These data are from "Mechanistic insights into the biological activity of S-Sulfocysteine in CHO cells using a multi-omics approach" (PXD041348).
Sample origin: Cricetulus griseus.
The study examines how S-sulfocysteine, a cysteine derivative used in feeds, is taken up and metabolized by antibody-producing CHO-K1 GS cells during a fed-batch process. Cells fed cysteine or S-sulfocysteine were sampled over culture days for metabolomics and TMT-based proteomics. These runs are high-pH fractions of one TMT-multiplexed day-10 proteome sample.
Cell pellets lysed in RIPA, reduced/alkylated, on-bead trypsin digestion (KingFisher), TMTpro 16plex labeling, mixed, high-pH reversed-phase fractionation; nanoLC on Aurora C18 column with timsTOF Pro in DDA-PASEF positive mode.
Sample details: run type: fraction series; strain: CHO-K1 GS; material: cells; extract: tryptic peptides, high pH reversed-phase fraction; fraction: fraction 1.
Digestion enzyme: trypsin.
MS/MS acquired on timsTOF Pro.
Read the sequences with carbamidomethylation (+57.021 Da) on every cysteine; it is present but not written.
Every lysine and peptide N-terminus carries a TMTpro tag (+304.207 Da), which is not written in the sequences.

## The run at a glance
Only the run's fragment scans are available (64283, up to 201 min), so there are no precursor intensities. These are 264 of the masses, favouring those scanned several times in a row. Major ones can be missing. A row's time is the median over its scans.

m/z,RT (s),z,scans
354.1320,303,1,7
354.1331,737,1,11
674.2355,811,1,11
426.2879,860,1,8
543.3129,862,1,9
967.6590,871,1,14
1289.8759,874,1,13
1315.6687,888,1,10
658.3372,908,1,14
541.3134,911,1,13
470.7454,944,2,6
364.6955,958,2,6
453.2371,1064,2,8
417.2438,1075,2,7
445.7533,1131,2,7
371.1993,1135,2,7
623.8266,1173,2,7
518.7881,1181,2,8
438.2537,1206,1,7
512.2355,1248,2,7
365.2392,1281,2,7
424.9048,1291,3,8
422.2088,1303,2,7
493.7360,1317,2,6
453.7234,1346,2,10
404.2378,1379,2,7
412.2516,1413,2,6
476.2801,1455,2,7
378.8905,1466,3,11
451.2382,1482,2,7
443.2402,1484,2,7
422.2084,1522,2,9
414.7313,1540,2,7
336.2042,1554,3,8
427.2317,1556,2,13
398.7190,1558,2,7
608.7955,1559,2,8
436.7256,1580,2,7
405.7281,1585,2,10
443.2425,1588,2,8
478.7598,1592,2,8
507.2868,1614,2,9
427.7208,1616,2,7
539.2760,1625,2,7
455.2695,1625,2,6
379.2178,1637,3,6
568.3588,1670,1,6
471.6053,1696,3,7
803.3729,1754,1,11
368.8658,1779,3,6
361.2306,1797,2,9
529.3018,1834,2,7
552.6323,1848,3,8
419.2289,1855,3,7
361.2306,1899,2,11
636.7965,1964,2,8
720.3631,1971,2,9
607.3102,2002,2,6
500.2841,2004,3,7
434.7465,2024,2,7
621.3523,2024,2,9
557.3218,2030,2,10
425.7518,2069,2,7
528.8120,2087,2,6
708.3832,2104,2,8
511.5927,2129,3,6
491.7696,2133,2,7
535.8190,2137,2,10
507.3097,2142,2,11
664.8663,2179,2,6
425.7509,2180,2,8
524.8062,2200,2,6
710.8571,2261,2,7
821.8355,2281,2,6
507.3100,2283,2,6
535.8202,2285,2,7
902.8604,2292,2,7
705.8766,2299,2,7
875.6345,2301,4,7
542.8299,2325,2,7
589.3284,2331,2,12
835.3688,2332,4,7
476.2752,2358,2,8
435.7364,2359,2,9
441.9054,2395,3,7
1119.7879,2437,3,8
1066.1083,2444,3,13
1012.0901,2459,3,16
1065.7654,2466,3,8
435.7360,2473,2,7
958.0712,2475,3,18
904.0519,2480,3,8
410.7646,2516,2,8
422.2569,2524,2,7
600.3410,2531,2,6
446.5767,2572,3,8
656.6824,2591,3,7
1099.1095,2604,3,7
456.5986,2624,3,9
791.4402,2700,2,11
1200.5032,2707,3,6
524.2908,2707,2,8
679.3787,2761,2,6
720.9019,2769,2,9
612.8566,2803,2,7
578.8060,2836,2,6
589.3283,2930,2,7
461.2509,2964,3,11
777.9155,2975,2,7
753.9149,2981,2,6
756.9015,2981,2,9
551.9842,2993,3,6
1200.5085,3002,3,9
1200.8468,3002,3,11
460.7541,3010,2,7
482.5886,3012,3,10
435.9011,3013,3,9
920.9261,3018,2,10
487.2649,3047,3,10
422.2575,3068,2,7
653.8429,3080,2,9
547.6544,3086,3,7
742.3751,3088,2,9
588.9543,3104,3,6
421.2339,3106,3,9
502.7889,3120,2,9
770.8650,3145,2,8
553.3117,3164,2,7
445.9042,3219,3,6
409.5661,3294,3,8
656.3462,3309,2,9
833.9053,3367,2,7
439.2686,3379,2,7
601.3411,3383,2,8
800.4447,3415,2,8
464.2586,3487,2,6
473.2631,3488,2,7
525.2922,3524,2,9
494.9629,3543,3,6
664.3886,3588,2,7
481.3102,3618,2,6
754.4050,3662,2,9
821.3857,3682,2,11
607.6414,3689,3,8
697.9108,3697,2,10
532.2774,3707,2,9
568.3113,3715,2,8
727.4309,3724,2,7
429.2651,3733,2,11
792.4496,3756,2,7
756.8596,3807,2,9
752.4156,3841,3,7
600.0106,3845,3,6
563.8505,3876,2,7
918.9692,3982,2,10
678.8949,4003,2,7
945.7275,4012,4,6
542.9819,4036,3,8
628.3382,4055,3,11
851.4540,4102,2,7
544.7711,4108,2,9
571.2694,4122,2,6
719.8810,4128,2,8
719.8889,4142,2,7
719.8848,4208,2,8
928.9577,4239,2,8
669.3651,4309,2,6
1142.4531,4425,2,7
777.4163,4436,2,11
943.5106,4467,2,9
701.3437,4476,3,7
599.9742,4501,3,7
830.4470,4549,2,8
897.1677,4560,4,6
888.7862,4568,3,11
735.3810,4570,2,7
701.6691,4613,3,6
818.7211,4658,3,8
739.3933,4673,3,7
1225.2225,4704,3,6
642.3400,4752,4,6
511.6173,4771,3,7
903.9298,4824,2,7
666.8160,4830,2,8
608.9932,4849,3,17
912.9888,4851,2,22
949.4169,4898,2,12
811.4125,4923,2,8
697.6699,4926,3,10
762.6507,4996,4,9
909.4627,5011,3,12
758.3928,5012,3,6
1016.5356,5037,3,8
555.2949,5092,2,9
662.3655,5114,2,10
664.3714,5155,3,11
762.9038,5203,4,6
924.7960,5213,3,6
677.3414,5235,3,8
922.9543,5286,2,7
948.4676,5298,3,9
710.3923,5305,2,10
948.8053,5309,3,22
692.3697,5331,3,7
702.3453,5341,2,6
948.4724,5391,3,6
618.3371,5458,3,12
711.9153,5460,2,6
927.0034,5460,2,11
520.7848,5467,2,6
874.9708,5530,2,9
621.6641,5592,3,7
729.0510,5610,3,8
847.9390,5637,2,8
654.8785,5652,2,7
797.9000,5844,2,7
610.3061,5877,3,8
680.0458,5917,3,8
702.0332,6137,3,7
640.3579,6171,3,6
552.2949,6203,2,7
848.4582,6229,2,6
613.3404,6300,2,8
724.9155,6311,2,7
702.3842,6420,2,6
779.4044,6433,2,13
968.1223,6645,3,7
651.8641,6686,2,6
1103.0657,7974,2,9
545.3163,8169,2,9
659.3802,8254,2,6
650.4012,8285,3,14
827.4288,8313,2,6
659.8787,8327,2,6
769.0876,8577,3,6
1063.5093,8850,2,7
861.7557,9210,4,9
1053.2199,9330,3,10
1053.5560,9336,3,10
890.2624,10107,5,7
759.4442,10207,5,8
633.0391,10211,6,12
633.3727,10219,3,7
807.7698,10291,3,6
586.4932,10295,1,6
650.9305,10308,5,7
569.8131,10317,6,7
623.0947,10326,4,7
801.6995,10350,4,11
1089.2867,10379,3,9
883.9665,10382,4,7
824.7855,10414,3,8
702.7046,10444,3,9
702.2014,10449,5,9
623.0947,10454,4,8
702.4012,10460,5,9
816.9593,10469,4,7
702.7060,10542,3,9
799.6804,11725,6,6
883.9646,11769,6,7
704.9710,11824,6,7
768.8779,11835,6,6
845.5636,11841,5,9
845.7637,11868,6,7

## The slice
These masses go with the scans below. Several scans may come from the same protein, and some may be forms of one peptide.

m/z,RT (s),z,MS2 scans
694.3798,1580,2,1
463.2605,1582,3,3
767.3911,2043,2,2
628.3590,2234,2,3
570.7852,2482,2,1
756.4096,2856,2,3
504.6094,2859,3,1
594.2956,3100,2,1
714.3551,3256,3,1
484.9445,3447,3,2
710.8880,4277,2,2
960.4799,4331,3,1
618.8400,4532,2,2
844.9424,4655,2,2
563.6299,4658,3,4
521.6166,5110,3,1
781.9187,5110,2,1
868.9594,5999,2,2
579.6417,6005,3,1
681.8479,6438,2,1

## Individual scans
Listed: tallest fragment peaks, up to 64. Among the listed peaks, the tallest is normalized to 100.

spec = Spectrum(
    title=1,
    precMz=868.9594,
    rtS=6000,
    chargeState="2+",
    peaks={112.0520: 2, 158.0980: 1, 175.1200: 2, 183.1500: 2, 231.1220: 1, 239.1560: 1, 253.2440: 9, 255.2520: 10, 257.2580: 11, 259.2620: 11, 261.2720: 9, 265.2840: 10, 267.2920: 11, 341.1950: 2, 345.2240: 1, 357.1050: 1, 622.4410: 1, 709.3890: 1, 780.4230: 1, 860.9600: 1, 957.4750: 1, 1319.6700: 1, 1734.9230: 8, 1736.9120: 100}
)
Interpreted peaks: 175.1200 y1 +R, 345.2240 y3 +GL, 709.3890 b3 +EFQ, 780.4230 b4 +A, 1736.9120 p
Best match: EFQAPIGSEEGLR
Certainty: very likely, 90%
Could also be: n/a
Source protein: Exonuclease 3'-5' domain-containing protein 2 (A0A8C2MUH5)

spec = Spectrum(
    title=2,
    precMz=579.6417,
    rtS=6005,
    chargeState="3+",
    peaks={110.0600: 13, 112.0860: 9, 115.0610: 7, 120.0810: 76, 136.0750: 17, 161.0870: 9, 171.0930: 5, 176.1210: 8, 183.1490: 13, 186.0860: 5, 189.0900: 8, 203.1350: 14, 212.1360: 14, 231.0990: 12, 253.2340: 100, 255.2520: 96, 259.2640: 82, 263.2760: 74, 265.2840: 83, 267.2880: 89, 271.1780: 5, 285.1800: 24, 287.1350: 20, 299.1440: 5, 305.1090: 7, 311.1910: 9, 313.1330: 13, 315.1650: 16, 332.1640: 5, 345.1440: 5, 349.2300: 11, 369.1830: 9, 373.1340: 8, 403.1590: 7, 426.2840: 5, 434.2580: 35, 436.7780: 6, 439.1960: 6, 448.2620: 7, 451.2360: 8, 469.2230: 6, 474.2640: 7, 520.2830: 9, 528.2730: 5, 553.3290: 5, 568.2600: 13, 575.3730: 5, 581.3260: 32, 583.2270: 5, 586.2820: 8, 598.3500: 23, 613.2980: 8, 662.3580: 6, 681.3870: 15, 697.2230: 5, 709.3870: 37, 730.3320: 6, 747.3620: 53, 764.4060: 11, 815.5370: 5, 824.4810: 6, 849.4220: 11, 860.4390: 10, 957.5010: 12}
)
Interpreted peaks: 474.2640 y4, 747.3620 y7 +GSE, 860.4390 y8 +I, 957.5010 y9 +P, 434.2580 b1 +E, 581.3260 b2 +F, 709.3870 b3 +Q, 271.1780 y2-NH3, 586.2820 y5-NH3, 730.3320 y7-NH3, 553.3290 a2, 681.3870 a3, 112.0860 immonium R-NH3, 120.0810 immonium F
Best match: EFQAPIGSEEGLR
Certainty: near certain, 99%
Could also be: n/a
Source protein: Exonuclease 3'-5' domain-containing protein 2 (A0A8C2MUH5)

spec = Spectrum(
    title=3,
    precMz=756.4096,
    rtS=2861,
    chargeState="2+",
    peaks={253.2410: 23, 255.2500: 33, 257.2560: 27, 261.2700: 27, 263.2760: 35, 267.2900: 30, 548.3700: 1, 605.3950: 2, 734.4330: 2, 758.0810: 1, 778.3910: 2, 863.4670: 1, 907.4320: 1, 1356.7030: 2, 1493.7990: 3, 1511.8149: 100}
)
Interpreted peaks: 548.3700 y2 +PK, 605.3950 y3 +G, 734.4330 y4 +E, 863.4670 y5 +E, 778.3910 b4, 907.4320 b5 +E, 1511.8149 p
Best match: NTEEEGPK
Certainty: very likely, 90%
Could also be: n/a
Source protein: Bcl-2-associated transcription factor 1-like isoform X2 (LOC100764824, A0A9J7G3Q4)

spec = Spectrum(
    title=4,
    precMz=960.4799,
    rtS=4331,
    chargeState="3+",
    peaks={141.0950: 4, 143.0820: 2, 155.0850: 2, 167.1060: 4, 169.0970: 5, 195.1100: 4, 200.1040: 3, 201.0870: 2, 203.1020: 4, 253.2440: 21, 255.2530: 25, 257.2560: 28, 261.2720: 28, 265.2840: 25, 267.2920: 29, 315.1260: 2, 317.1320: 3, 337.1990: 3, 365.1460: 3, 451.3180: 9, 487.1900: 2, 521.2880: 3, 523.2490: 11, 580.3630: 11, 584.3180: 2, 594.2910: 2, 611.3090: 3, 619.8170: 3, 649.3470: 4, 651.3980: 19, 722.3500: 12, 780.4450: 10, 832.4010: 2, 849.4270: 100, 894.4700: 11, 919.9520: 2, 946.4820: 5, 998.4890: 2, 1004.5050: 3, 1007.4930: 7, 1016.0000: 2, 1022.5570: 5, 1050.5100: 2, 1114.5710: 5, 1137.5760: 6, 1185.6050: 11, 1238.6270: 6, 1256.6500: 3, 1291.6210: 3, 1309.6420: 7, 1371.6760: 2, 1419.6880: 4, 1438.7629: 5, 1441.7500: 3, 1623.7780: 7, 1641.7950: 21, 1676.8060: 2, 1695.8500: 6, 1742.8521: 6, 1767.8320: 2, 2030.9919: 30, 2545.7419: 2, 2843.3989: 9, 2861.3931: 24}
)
Interpreted peaks: 451.3180 y1 +K, 580.3630 y2 +E, 651.3980 y3 +A, 780.4450 y4 +E, 1022.5570 y6 +QN, 1137.5760 y7 +D, 1238.6270 y8 +T, 619.8170 y8^2+, 1309.6420 y9 +A, 1623.7780 y12 +DAQ, 2030.9919 y17, 1016.0000 y17^2+, 521.2880 b2 +SE, 649.3470 b3 +Q, 849.4270 b5 +AE, 946.4820 b6 +P, 1114.5710 b8 +PA, 1185.6050 b9 +A, 1256.6500 b10 +A, 1371.6760 b11 +D, 1641.7950 b14 +AQA, 1742.8521 b15 +T, 611.3090 y8-NH3^2+, 1419.6880 y10-H2O, 1676.8060 y13-H2O, 1007.4930 y17-NH3^2+, 832.4010 b5-NH3, 143.0820 int. AA, 169.0970 int. PA, 200.1040 int. QA, 201.0870 int. AE, 523.2490 int. PPAAAD
Best match: SEQAEPPAAADAQATDQNEAEK
Certainty: near certain, 99%
Could also be: n/a
Source protein: Na(+)/H(+) exchange regulatory cofactor NHE-RF (Slc9a3r1, G3GTH2)

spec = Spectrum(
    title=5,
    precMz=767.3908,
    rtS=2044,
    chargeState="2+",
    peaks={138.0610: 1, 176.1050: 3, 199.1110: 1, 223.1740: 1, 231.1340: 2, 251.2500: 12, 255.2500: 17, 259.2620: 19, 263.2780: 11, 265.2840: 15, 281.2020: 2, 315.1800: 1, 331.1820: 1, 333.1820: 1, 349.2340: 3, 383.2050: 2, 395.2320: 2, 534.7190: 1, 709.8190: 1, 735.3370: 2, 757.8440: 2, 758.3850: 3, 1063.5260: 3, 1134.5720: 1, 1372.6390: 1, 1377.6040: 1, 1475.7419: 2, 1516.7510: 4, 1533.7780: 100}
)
Interpreted peaks: 1063.5260 b7, 1134.5720 b8 +A, 383.2050 y3-NH3, 758.3850 p-H2O^2+, 1533.7780 p
Best match: QTESSPEAPQR
Certainty: toss-up, 60%
Could also be: n/a
Source protein: Coiled-coil domain-containing protein 86 (Ccdc86, G3IE01), if the peptide is right

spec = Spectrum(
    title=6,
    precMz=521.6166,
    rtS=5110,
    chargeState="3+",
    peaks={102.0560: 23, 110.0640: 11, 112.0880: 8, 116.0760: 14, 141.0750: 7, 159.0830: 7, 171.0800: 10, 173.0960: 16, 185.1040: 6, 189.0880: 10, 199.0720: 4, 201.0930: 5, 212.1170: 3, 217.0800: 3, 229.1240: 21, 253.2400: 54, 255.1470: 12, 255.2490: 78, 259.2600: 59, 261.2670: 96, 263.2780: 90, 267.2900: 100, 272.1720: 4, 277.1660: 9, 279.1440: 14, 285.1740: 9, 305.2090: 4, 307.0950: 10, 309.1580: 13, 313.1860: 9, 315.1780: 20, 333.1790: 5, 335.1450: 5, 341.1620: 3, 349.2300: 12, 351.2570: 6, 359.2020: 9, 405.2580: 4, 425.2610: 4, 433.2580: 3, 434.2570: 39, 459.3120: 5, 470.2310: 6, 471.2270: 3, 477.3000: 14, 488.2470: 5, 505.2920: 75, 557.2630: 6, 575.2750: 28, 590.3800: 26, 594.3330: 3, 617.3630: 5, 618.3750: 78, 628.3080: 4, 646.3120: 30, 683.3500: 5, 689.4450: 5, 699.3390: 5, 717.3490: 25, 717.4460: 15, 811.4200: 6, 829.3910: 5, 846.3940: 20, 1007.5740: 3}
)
Interpreted peaks: 272.1720 y2 +PR, 359.2020 y3 +S, 488.2470 y4 +E, 575.2750 y5 +S, 646.3120 y6 +A, 717.3490 y7 +A, 846.3940 y8 +E, 434.2570 b1 +E, 505.2920 b2 +A, 618.3750 b3 +L, 717.4460 b4 +V, 255.1470 y2-NH3, 470.2310 y4-H2O, 557.2630 y5-H2O, 628.3080 y6-H2O, 699.3390 y7-H2O, 477.3000 a2, 590.3800 a3, 689.4450 a4, 102.0560 immonium E, 112.0880 immonium R-NH3
Best match: EALVEAASESPR
Certainty: near certain, 99%
Could also be: n/a
Source protein: Na(+)/H(+) exchange regulatory cofactor NHE-RF (Slc9a3r1, G3GTH2)

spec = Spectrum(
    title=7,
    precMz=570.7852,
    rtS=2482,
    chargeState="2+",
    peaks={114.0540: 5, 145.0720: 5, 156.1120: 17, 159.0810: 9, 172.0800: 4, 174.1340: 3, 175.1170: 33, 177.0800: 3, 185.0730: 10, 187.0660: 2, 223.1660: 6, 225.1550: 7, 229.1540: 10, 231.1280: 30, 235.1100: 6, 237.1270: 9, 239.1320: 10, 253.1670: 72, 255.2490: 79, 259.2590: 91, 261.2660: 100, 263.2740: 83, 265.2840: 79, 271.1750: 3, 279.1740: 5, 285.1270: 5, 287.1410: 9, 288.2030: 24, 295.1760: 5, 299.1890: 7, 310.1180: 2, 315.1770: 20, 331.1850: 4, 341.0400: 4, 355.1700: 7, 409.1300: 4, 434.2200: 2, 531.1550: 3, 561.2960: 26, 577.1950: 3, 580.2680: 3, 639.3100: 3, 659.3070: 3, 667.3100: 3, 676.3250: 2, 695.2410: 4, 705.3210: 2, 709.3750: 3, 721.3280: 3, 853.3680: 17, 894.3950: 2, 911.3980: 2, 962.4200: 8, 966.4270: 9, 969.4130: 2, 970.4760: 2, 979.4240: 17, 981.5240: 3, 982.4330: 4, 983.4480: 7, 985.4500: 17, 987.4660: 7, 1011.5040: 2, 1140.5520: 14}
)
Interpreted peaks: 175.1170 y1 +R, 288.2030 y2 +L, 561.2960 y5 +SAD, 676.3250 y6 +D, 580.2680 b2 +CD, 667.3100 b3 +S, 853.3680 b5 +AD, 271.1750 y2-NH3, 659.3070 y6-NH3, 639.3100 a3
Best match: CDSADLR
Certainty: very likely, 90%
Could also be: n/a
Source protein: Bcl-2-associated transcription factor 1-like isoform X2 (LOC100764824, A0A9J7G3Q4)

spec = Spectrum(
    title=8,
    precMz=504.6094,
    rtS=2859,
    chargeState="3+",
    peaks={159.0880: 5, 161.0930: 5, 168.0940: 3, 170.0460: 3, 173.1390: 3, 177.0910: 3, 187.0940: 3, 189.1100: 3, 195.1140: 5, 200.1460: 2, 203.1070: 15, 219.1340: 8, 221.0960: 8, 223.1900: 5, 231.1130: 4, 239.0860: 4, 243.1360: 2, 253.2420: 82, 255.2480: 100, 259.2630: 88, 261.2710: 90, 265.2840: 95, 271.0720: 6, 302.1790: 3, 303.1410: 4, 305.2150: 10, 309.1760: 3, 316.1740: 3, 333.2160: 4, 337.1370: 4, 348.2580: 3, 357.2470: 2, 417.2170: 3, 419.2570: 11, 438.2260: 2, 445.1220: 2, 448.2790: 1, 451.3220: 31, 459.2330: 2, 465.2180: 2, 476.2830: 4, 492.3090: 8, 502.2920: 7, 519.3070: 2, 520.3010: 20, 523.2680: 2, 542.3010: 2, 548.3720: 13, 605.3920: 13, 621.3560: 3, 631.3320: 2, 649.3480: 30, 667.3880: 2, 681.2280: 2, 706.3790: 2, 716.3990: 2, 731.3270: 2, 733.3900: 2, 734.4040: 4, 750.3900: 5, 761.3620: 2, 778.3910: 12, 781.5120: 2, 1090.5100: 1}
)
The same neutral mass as scan 3, at another charge and at about the same time. The peaks in common include that scan's b4, y2 and y3.
Interpreted peaks: 451.3220 y1 +K, 548.3720 y2 +P, 605.3920 y3 +G, 419.2570 b1 +N, 520.3010 b2 +T, 649.3480 b3 +E, 778.3910 b4 +E, 502.2920 b2-H2O, 631.3320 b3-H2O, 761.3620 b4-NH3, 492.3090 a2, 621.3560 a3, 750.3900 a4, 305.2150 cleaved tag
Best match: NTEEEGPK
Certainty: near certain, 99%
Could also be: n/a
Source protein: Bcl-2-associated transcription factor 1-like isoform X2 (LOC100764824, A0A9J7G3Q4)

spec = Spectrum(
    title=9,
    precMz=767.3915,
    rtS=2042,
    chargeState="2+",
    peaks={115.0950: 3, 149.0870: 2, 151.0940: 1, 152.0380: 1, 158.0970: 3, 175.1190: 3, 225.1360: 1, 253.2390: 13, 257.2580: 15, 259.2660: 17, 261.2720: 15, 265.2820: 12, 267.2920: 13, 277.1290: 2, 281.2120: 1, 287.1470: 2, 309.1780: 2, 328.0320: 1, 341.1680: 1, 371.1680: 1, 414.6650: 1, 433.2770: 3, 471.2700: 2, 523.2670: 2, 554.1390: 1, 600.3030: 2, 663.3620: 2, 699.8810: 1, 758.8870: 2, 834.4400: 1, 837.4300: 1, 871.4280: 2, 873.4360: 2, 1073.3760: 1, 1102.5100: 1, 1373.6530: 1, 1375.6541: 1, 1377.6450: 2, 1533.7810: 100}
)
Interpreted peaks: 175.1190 y1 +R, 471.2700 y4 +APQ, 600.3030 y5 +E, 871.4280 y8 +SSP, 433.2770 b1 +Q, 663.3620 b3 +TE, 837.4300 b5 +SS, 758.8870 p-NH3^2+, 1533.7810 p
Best match: QTESSPEAPQR
Certainty: very likely, 85%
Could also be: n/a
Source protein: Coiled-coil domain-containing protein 86 (Ccdc86, G3IE01)

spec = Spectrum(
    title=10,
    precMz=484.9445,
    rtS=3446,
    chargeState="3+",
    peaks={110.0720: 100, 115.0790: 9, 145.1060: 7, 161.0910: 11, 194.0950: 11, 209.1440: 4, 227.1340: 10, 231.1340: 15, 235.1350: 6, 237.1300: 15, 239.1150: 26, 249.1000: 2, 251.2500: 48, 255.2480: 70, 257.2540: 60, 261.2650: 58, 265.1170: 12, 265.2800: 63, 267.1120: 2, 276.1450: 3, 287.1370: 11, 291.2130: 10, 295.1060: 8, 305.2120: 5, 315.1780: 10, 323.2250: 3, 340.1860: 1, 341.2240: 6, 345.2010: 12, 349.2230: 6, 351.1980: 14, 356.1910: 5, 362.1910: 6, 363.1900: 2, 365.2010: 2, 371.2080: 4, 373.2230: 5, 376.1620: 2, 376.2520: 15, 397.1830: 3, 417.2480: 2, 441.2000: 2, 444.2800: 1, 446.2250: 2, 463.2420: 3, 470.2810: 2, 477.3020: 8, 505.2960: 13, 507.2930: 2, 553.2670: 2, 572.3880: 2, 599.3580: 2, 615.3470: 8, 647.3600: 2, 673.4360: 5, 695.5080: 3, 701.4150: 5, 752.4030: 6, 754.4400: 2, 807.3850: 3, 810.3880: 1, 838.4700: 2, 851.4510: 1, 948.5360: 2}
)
Interpreted peaks: 373.2230 y3 +PTR, 615.3470 y5 +EL, 752.4030 y6 +H, 948.5360 y8 +PV, 376.2520 b1 +A, 505.2960 b2 +E, 701.4150 b4 +PV, 838.4700 b5 +H, 356.1910 y3-NH3, 477.3020 a2, 340.1860 int. ELP, 110.0720 immonium H
Best match: AEPVHELPTR
Certainty: very likely, 90%
Could also be: n/a
Source protein: FH1/FH2 domain-containing protein 1 isoform X1 (Fhod1, A0A9J7FMR4)

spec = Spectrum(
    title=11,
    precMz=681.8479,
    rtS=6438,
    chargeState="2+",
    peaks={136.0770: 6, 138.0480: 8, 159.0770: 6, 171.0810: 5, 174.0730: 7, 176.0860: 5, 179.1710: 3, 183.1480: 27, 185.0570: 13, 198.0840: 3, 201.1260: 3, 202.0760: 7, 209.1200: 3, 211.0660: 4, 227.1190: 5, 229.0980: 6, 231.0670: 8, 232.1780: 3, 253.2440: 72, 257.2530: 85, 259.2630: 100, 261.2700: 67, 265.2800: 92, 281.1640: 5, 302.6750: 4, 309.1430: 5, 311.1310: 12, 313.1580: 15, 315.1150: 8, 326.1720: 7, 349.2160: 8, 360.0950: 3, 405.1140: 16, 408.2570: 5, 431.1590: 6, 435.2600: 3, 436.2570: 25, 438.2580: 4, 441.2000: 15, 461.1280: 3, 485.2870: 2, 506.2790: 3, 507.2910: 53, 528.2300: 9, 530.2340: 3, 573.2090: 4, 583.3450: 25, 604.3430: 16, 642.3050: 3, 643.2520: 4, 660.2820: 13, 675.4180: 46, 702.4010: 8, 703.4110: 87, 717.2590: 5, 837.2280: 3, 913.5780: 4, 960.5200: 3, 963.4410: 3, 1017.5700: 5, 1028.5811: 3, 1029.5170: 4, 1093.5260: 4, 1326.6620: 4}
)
Interpreted peaks: 660.2820 y6, 436.2570 b1 +M, 507.2910 b2 +A, 604.3430 b3 +P, 703.4110 b4 +V, 1028.5811 b7 +PLD, 643.2520 y6-NH3, 408.2570 a1, 675.4180 a4, 326.1720 int. PLD, 441.2000 int. PLDD, 528.2300 int. PLDDS
Best match: MAPVPLDDSN
Certainty: near certain, 98%
Could also be: n/a
Source protein: Bcl-2-associated transcription factor 1-like isoform X2 (LOC100764824, A0A9J7G3Q4)

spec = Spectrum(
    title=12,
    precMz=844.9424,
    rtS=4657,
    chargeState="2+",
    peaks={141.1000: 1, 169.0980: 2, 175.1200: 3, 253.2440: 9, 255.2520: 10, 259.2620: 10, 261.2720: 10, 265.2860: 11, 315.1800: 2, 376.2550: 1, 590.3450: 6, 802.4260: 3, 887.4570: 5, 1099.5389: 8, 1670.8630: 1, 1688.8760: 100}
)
Interpreted peaks: 175.1200 y1 +R, 887.4570 y9, 1099.5389 y11 +PD, 376.2550 b1 +A, 590.3450 b3 +VD, 802.4260 b5 +PD, 1688.8760 p
Best match: AVDPDSPAEASGLR
Certainty: very likely, 90%
Could also be: n/a
Source protein: Na(+)/H(+) exchange regulatory cofactor NHE-RF (Slc9a3r1, G3GTH2)

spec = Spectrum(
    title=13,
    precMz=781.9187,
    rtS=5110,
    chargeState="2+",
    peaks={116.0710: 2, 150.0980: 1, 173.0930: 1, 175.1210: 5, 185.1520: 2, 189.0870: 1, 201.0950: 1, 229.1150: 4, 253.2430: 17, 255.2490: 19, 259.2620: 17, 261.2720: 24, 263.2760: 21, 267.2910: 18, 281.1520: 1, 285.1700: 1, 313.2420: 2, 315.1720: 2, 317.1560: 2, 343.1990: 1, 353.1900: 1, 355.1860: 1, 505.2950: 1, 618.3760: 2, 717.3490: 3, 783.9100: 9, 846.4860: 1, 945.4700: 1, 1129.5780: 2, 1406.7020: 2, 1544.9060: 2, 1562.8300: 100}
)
The same neutral mass as scan 6, in a different charge state and at about the same time. Shared peaks include scan 6's b2, b3 and y7.
Interpreted peaks: 175.1210 y1 +R, 717.3490 y7, 945.4700 y9 +VE, 1129.5780 y11 +AL, 505.2950 b2 +EA, 618.3760 b3 +L, 846.4860 b5 +VE, 1562.8300 p
Best match: EALVEAASESPR
Certainty: likely, 80%
Could also be: n/a
Source protein: Na(+)/H(+) exchange regulatory cofactor NHE-RF (Slc9a3r1, G3GTH2), if the peptide is right

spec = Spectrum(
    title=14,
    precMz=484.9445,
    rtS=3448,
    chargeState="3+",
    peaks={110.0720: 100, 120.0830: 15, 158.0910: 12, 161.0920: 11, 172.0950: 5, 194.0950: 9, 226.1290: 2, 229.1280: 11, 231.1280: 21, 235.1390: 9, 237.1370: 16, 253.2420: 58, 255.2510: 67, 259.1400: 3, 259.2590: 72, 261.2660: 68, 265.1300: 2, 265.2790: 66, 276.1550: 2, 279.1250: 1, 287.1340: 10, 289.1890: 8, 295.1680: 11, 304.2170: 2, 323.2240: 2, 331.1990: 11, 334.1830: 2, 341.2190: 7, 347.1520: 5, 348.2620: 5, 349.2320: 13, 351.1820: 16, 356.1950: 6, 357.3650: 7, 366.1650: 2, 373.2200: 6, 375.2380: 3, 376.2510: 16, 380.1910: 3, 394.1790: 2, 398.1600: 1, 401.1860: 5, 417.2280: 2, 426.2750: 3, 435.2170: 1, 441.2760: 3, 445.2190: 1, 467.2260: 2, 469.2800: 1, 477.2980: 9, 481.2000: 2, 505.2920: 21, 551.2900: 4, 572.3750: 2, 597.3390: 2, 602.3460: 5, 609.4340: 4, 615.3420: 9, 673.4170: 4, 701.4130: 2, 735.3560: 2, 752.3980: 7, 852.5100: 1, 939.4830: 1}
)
The same precursor as scan 10 and at about the same time. The peaks in common include scan 10's b1, b2, b4, y3, y5 and y6.
Interpreted peaks: 373.2200 y3 +PTR, 615.3420 y5 +EL, 752.3980 y6 +H, 376.2510 b1 +A, 505.2920 b2 +E, 602.3460 b3 +P, 701.4130 b4 +V, 158.0910 y1-NH3, 259.1400 y2-NH3, 356.1950 y3-NH3, 469.2800 y4-NH3, 235.1390 y4-NH3^2+, 597.3390 y5-H2O, 417.2280 y7-H2O^2+, 477.2980 a2, 673.4170 a4, 380.1910 int. HEL, 110.0720 immonium H
Best match: AEPVHELPTR
Certainty: near certain, 99%
Could also be: n/a
Source protein: FH1/FH2 domain-containing protein 1 isoform X1 (Fhod1, A0A9J7FMR4)

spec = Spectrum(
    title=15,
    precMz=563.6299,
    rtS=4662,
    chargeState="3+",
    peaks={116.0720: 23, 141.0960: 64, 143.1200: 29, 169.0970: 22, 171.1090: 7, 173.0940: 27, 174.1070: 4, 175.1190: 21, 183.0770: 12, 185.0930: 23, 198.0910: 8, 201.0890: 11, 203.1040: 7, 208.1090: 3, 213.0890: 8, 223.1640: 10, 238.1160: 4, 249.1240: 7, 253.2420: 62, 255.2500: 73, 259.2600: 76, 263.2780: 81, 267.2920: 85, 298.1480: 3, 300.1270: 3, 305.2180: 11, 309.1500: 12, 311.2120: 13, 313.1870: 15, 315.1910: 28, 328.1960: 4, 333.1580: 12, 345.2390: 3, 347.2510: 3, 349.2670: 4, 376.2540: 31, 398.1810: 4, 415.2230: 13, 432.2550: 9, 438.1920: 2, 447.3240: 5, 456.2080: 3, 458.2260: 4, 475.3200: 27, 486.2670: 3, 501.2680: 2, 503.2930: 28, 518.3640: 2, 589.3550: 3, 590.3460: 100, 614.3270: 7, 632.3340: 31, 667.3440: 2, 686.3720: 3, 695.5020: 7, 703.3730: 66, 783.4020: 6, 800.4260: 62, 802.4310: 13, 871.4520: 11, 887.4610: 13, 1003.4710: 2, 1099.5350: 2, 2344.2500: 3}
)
The same neutral mass as scan 12, at another charge and at about the same time. Recurring here: scan 12's b1, b3, b5, y1, y9 and y11.
Interpreted peaks: 175.1190 y1 +R, 432.2550 y4 +SGL, 503.2930 y5 +A, 632.3340 y6 +E, 703.3730 y7 +A, 800.4260 y8 +P, 887.4610 y9 +S, 1099.5350 y11 +PD, 376.2540 b1 +A, 475.3200 b2 +V, 590.3460 b3 +D, 802.4310 b5 +PD, 328.1960 y3-NH3, 486.2670 y5-NH3, 614.3270 y6-H2O, 783.4020 y8-NH3, 871.4520 b6-H2O, 447.3240 a2, 456.2080 int. PAEAS
Best match: AVDPDSPAEASGLR
Certainty: near certain, 99%
Could also be: n/a
Source protein: Na(+)/H(+) exchange regulatory cofactor NHE-RF (Slc9a3r1, G3GTH2)

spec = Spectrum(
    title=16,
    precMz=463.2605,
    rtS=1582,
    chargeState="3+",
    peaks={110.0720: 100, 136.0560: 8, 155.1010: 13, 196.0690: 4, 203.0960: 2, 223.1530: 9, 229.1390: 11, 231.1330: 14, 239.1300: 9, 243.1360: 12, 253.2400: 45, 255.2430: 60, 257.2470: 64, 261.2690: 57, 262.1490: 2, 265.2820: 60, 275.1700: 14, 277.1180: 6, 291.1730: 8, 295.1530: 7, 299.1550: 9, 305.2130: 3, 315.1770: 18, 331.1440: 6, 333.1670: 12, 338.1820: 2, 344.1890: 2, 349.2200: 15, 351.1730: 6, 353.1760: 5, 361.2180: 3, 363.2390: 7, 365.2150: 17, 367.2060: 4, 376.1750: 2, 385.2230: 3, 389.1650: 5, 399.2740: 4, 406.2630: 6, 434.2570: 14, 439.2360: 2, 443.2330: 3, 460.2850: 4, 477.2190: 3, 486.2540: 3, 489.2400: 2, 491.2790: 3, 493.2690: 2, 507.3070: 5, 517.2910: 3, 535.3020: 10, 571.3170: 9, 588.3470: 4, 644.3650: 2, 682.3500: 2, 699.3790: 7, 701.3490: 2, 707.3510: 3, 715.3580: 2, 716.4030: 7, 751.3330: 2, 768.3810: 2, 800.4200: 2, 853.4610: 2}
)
Interpreted peaks: 262.1490 y2 +SR, 361.2180 y3 +V, 460.2850 y4 +V, 588.3470 y5 +Q, 716.4030 y6 +Q, 853.4610 y7 +H, 434.2570 b1 +E, 535.3020 b2 +T, 800.4200 b4 +HQ, 344.1890 y3-NH3, 571.3170 y5-NH3, 699.3790 y6-NH3, 517.2910 b2-H2O, 406.2630 a1, 507.3070 a2, 644.3650 a3, 110.0720 immonium H, 305.2130 cleaved tag
Best match: ETHQQVVSR
Certainty: near certain, 99%
Could also be: n/a
Source protein: Na(+)/H(+) exchange regulatory cofactor NHE-RF (Slc9a3r1, G3GTH2)

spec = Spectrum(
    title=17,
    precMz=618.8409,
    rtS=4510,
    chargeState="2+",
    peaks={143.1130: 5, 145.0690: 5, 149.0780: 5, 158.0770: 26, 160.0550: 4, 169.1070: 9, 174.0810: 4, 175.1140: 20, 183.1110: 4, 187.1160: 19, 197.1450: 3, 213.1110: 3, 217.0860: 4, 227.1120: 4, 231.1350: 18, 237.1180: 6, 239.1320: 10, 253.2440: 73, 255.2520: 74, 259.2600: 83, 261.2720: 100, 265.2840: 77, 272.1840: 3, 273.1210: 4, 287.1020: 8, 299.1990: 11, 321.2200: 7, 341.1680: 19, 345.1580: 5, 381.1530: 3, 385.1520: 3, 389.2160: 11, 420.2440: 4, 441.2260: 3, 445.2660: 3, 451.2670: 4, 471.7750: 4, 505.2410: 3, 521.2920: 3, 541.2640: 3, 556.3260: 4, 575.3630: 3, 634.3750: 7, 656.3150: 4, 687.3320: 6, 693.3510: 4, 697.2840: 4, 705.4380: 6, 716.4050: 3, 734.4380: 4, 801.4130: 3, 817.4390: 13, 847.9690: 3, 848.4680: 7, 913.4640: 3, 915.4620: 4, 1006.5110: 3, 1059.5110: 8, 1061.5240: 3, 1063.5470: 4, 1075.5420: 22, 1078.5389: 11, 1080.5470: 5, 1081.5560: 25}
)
Interpreted peaks: 389.2160 y3 +VDR, 716.4050 y6 +IVD, 817.4390 y7 +T, 420.2440 b1 +D, 521.2920 b2 +T, 634.3750 b3 +I, 848.4680 b5 +VD, 273.1210 y2-NH3
Best match: DTIVDVDR
Certainty: very likely, 90%
Could also be: n/a
Source protein: Dehydrogenase/reductase SDR family member 7B (Dhrs7b, A0A8C2QP69)

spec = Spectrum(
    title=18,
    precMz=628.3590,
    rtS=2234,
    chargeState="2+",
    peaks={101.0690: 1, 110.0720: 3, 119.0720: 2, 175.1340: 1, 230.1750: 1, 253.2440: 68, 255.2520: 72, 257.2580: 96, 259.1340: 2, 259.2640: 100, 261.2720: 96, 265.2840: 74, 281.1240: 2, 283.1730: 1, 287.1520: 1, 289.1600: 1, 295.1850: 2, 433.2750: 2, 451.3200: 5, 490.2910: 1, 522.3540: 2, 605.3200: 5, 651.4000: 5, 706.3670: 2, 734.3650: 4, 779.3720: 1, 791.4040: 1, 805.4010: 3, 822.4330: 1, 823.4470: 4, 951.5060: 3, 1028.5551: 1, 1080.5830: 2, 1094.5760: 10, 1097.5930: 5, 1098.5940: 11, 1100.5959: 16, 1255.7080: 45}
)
Interpreted peaks: 451.3200 y1 +K, 522.3540 y2 +A, 651.4000 y3 +E, 823.4470 y5 +GD, 433.2750 b2 +AG, 490.2910 b3 +G, 605.3200 b4 +D, 734.3650 b5 +E, 805.4010 b6 +A, 706.3670 a5, 1255.7080 p
Best match: AGGDEAK
Certainty: very likely, 90%
Could also be: n/a
Source protein: Na(+)/H(+) exchange regulatory cofactor NHE-RF (Slc9a3r1, G3GTH2)

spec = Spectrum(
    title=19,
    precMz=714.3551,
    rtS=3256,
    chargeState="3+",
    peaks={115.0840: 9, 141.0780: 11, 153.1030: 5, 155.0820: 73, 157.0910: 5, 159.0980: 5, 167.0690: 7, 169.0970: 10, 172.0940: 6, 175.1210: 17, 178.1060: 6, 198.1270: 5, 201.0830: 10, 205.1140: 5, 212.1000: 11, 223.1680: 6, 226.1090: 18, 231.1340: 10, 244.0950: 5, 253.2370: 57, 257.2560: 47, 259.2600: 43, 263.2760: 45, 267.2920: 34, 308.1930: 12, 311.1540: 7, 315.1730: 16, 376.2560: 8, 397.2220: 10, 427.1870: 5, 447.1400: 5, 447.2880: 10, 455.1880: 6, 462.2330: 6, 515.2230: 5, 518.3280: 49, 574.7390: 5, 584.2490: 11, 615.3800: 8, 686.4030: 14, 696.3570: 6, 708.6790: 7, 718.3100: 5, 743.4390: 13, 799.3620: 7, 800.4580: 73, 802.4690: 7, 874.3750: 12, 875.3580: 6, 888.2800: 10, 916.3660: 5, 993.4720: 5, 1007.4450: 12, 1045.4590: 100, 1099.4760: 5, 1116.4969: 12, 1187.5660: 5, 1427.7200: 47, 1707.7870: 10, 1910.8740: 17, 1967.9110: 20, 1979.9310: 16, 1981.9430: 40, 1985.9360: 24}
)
Interpreted peaks: 175.1210 y1 +R, 462.2330 y4 +AES, 1045.4590 y10, 1116.4969 y11 +A, 376.2560 b1 +A, 447.2880 b2 +A, 518.3280 b3 +A, 615.3800 b4 +P, 743.4390 b6 +AG, 800.4580 b7 +G, 1099.4760 y11-NH3, 708.6790 p-NH3^3+, 244.0950 int. GGE, 455.1880 int. PGGEN
Best match: AAAPAGGPGAAPGGENEAESR
Certainty: near certain, 99%
Could also be: n/a
Source protein: RING-type E3 ubiquitin transferase (A0A8C2MDH9)

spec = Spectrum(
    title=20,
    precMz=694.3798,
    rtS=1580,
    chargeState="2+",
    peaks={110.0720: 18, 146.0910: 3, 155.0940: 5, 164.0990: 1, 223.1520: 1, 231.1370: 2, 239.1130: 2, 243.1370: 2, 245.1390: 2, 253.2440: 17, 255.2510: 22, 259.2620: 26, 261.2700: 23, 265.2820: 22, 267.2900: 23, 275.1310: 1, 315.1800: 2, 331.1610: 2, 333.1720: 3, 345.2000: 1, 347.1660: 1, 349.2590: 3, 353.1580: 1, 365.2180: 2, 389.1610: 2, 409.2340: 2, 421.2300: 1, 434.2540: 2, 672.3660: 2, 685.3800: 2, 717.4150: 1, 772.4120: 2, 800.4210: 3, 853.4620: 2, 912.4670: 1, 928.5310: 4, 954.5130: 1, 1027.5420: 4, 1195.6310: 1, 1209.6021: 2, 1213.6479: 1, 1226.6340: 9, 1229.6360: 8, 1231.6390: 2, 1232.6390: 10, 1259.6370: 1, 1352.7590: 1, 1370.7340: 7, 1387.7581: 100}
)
Same neutral mass as scan 16, at another charge and at about the same time. Recurring here: scan 16's b1, b4 and y7.
Interpreted peaks: 853.4620 y7, 954.5130 y8 +T, 434.2540 b1 +E, 672.3660 b3 +TH, 800.4210 b4 +Q, 1027.5420 b6 +QV, 1213.6479 b8 +VS, 1195.6310 b8-H2O, 685.3800 p-H2O^2+, 1387.7581 p, 110.0720 immonium H
Best match: ETHQQVVSR
Certainty: very likely, 90%
Could also be: n/a
Source protein: Na(+)/H(+) exchange regulatory cofactor NHE-RF (Slc9a3r1, G3GTH2)

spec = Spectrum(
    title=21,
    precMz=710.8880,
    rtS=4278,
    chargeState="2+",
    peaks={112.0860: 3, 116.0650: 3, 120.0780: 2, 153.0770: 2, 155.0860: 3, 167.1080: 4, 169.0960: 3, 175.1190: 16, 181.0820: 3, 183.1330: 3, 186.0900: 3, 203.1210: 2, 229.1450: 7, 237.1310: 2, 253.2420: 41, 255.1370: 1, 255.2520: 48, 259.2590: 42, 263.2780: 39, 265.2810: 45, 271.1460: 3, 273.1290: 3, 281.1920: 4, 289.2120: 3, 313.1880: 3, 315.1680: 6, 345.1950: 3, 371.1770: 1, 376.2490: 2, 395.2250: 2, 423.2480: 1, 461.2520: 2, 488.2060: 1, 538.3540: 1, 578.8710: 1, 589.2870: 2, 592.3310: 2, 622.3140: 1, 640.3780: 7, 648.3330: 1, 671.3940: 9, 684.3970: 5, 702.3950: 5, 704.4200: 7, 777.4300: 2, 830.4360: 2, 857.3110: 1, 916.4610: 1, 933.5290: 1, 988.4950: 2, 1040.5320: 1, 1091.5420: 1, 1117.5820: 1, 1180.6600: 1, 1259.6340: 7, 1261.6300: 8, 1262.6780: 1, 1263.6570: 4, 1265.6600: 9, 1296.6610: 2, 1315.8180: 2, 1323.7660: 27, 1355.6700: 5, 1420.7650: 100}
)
Interpreted peaks: 175.1190 y1 +R, 589.2870 y5, 830.4360 y7 +LQ, 988.4950 y9 +AS, 704.4200 b4, 1420.7650 p, 112.0860 immonium R-NH3
Best match: QASLQEIGDR
Certainty: toss-up, 50%
Could also be: n/a
Source protein: Centromere/kinetochore protein zw10 homolog (Zw10, G3ILM5), if the peptide is right

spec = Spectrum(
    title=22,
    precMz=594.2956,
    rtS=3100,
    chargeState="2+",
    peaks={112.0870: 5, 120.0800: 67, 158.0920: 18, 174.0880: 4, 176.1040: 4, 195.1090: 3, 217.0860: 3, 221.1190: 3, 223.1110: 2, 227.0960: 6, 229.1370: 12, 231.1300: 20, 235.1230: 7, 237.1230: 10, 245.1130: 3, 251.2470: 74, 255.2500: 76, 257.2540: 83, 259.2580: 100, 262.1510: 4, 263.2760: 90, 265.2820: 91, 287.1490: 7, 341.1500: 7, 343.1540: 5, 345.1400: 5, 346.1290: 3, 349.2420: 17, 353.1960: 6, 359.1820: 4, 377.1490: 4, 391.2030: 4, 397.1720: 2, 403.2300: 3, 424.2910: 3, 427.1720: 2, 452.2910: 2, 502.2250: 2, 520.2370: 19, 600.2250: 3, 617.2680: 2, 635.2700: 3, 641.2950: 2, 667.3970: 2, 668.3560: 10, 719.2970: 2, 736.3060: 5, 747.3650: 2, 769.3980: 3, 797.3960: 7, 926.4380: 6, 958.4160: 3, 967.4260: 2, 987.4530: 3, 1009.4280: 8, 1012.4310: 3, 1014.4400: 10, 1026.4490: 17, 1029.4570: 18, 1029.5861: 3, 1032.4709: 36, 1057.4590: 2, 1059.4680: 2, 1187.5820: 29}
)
Interpreted peaks: 262.1510 y2 +SR, 520.2370 y4 +EE, 635.2700 y5 +D, 736.3060 y6 +T, 452.2910 b1 +F, 668.3560 b3 +TD, 797.3960 b4 +E, 926.4380 b5 +E, 158.0920 y1-NH3, 502.2250 y4-H2O, 719.2970 y6-NH3, 424.2910 a1, 1187.5820 p, 112.0870 immonium R-NH3, 120.0800 immonium F
Best match: FTDEESR
Certainty: near certain, 99%
Could also be: n/a
Source protein: Bcl-2-associated transcription factor 1-like isoform X2 (LOC100764824, A0A9J7G3Q4)

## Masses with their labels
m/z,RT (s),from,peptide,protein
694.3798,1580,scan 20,ETHQQVVSR,Slc9a3r1
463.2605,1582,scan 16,ETHQQVVSR,Slc9a3r1
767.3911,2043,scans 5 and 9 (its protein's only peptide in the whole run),QTESSPEAPQR,Ccdc86 (rests on one peptide)
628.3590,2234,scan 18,AGGDEAK,Slc9a3r1
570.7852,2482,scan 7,CDSADLR,Bcl-2-associated transcription factor 1-like isoform X2 (A0A9J7G3Q4)
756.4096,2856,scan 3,NTEEEGPK,Bcl-2-associated transcription factor 1-like isoform X2 (A0A9J7G3Q4)
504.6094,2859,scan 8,NTEEEGPK,Bcl-2-associated transcription factor 1-like isoform X2 (A0A9J7G3Q4)
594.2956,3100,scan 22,FTDEESR,Bcl-2-associated transcription factor 1-like isoform X2 (A0A9J7G3Q4)
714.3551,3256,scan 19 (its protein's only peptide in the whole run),AAAPAGGPGAAPGGENEAESR,RING-type E3 ubiquitin transferase (A0A8C2MDH9) (rests on one peptide)
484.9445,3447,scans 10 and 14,AEPVHELPTR,Fhod1
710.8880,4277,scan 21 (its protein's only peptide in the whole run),QASLQEIGDR (uncertain),"Zw10, if the peptide is right (rests on one peptide)"
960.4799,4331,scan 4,SEQAEPPAAADAQATDQNEAEK,Slc9a3r1
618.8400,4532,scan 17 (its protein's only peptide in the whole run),DTIVDVDR,Dhrs7b (rests on one peptide)
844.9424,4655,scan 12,AVDPDSPAEASGLR,Slc9a3r1
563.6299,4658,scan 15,AVDPDSPAEASGLR,Slc9a3r1
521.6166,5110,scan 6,EALVEAASESPR,Slc9a3r1
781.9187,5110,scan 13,EALVEAASESPR (uncertain),"Slc9a3r1, if the peptide is right"
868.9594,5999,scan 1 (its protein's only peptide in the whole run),EFQAPIGSEEGLR,Exonuclease 3'-5' domain-containing protein 2 (A0A8C2MUH5) (rests on one peptide)
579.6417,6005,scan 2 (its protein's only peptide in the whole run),EFQAPIGSEEGLR,Exonuclease 3'-5' domain-containing protein 2 (A0A8C2MUH5) (rests on one peptide)
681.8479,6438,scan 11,MAPVPLDDSN,Bcl-2-associated transcription factor 1-like isoform X2 (A0A9J7G3Q4)

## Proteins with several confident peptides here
- Scans 3, 7, 8, 11 and 22: 4 peptides of Bcl-2-associated transcription factor 1-like isoform X2 (LOC100764824, A0A9J7G3Q4). These scans cover residues 339-345, 429-436, 550-559 and 687-693 of its 920 residues.
- Scans 4, 6, 12, 15, 16, 18 and 20: 5 peptides of Na(+)/H(+) exchange regulatory cofactor NHE-RF (Slc9a3r1, G3GTH2). These scans cover residues 70-78, 116-137, 176-189, 216-222 and 266-277 of its 354 residues. Scan 13 may belong here too.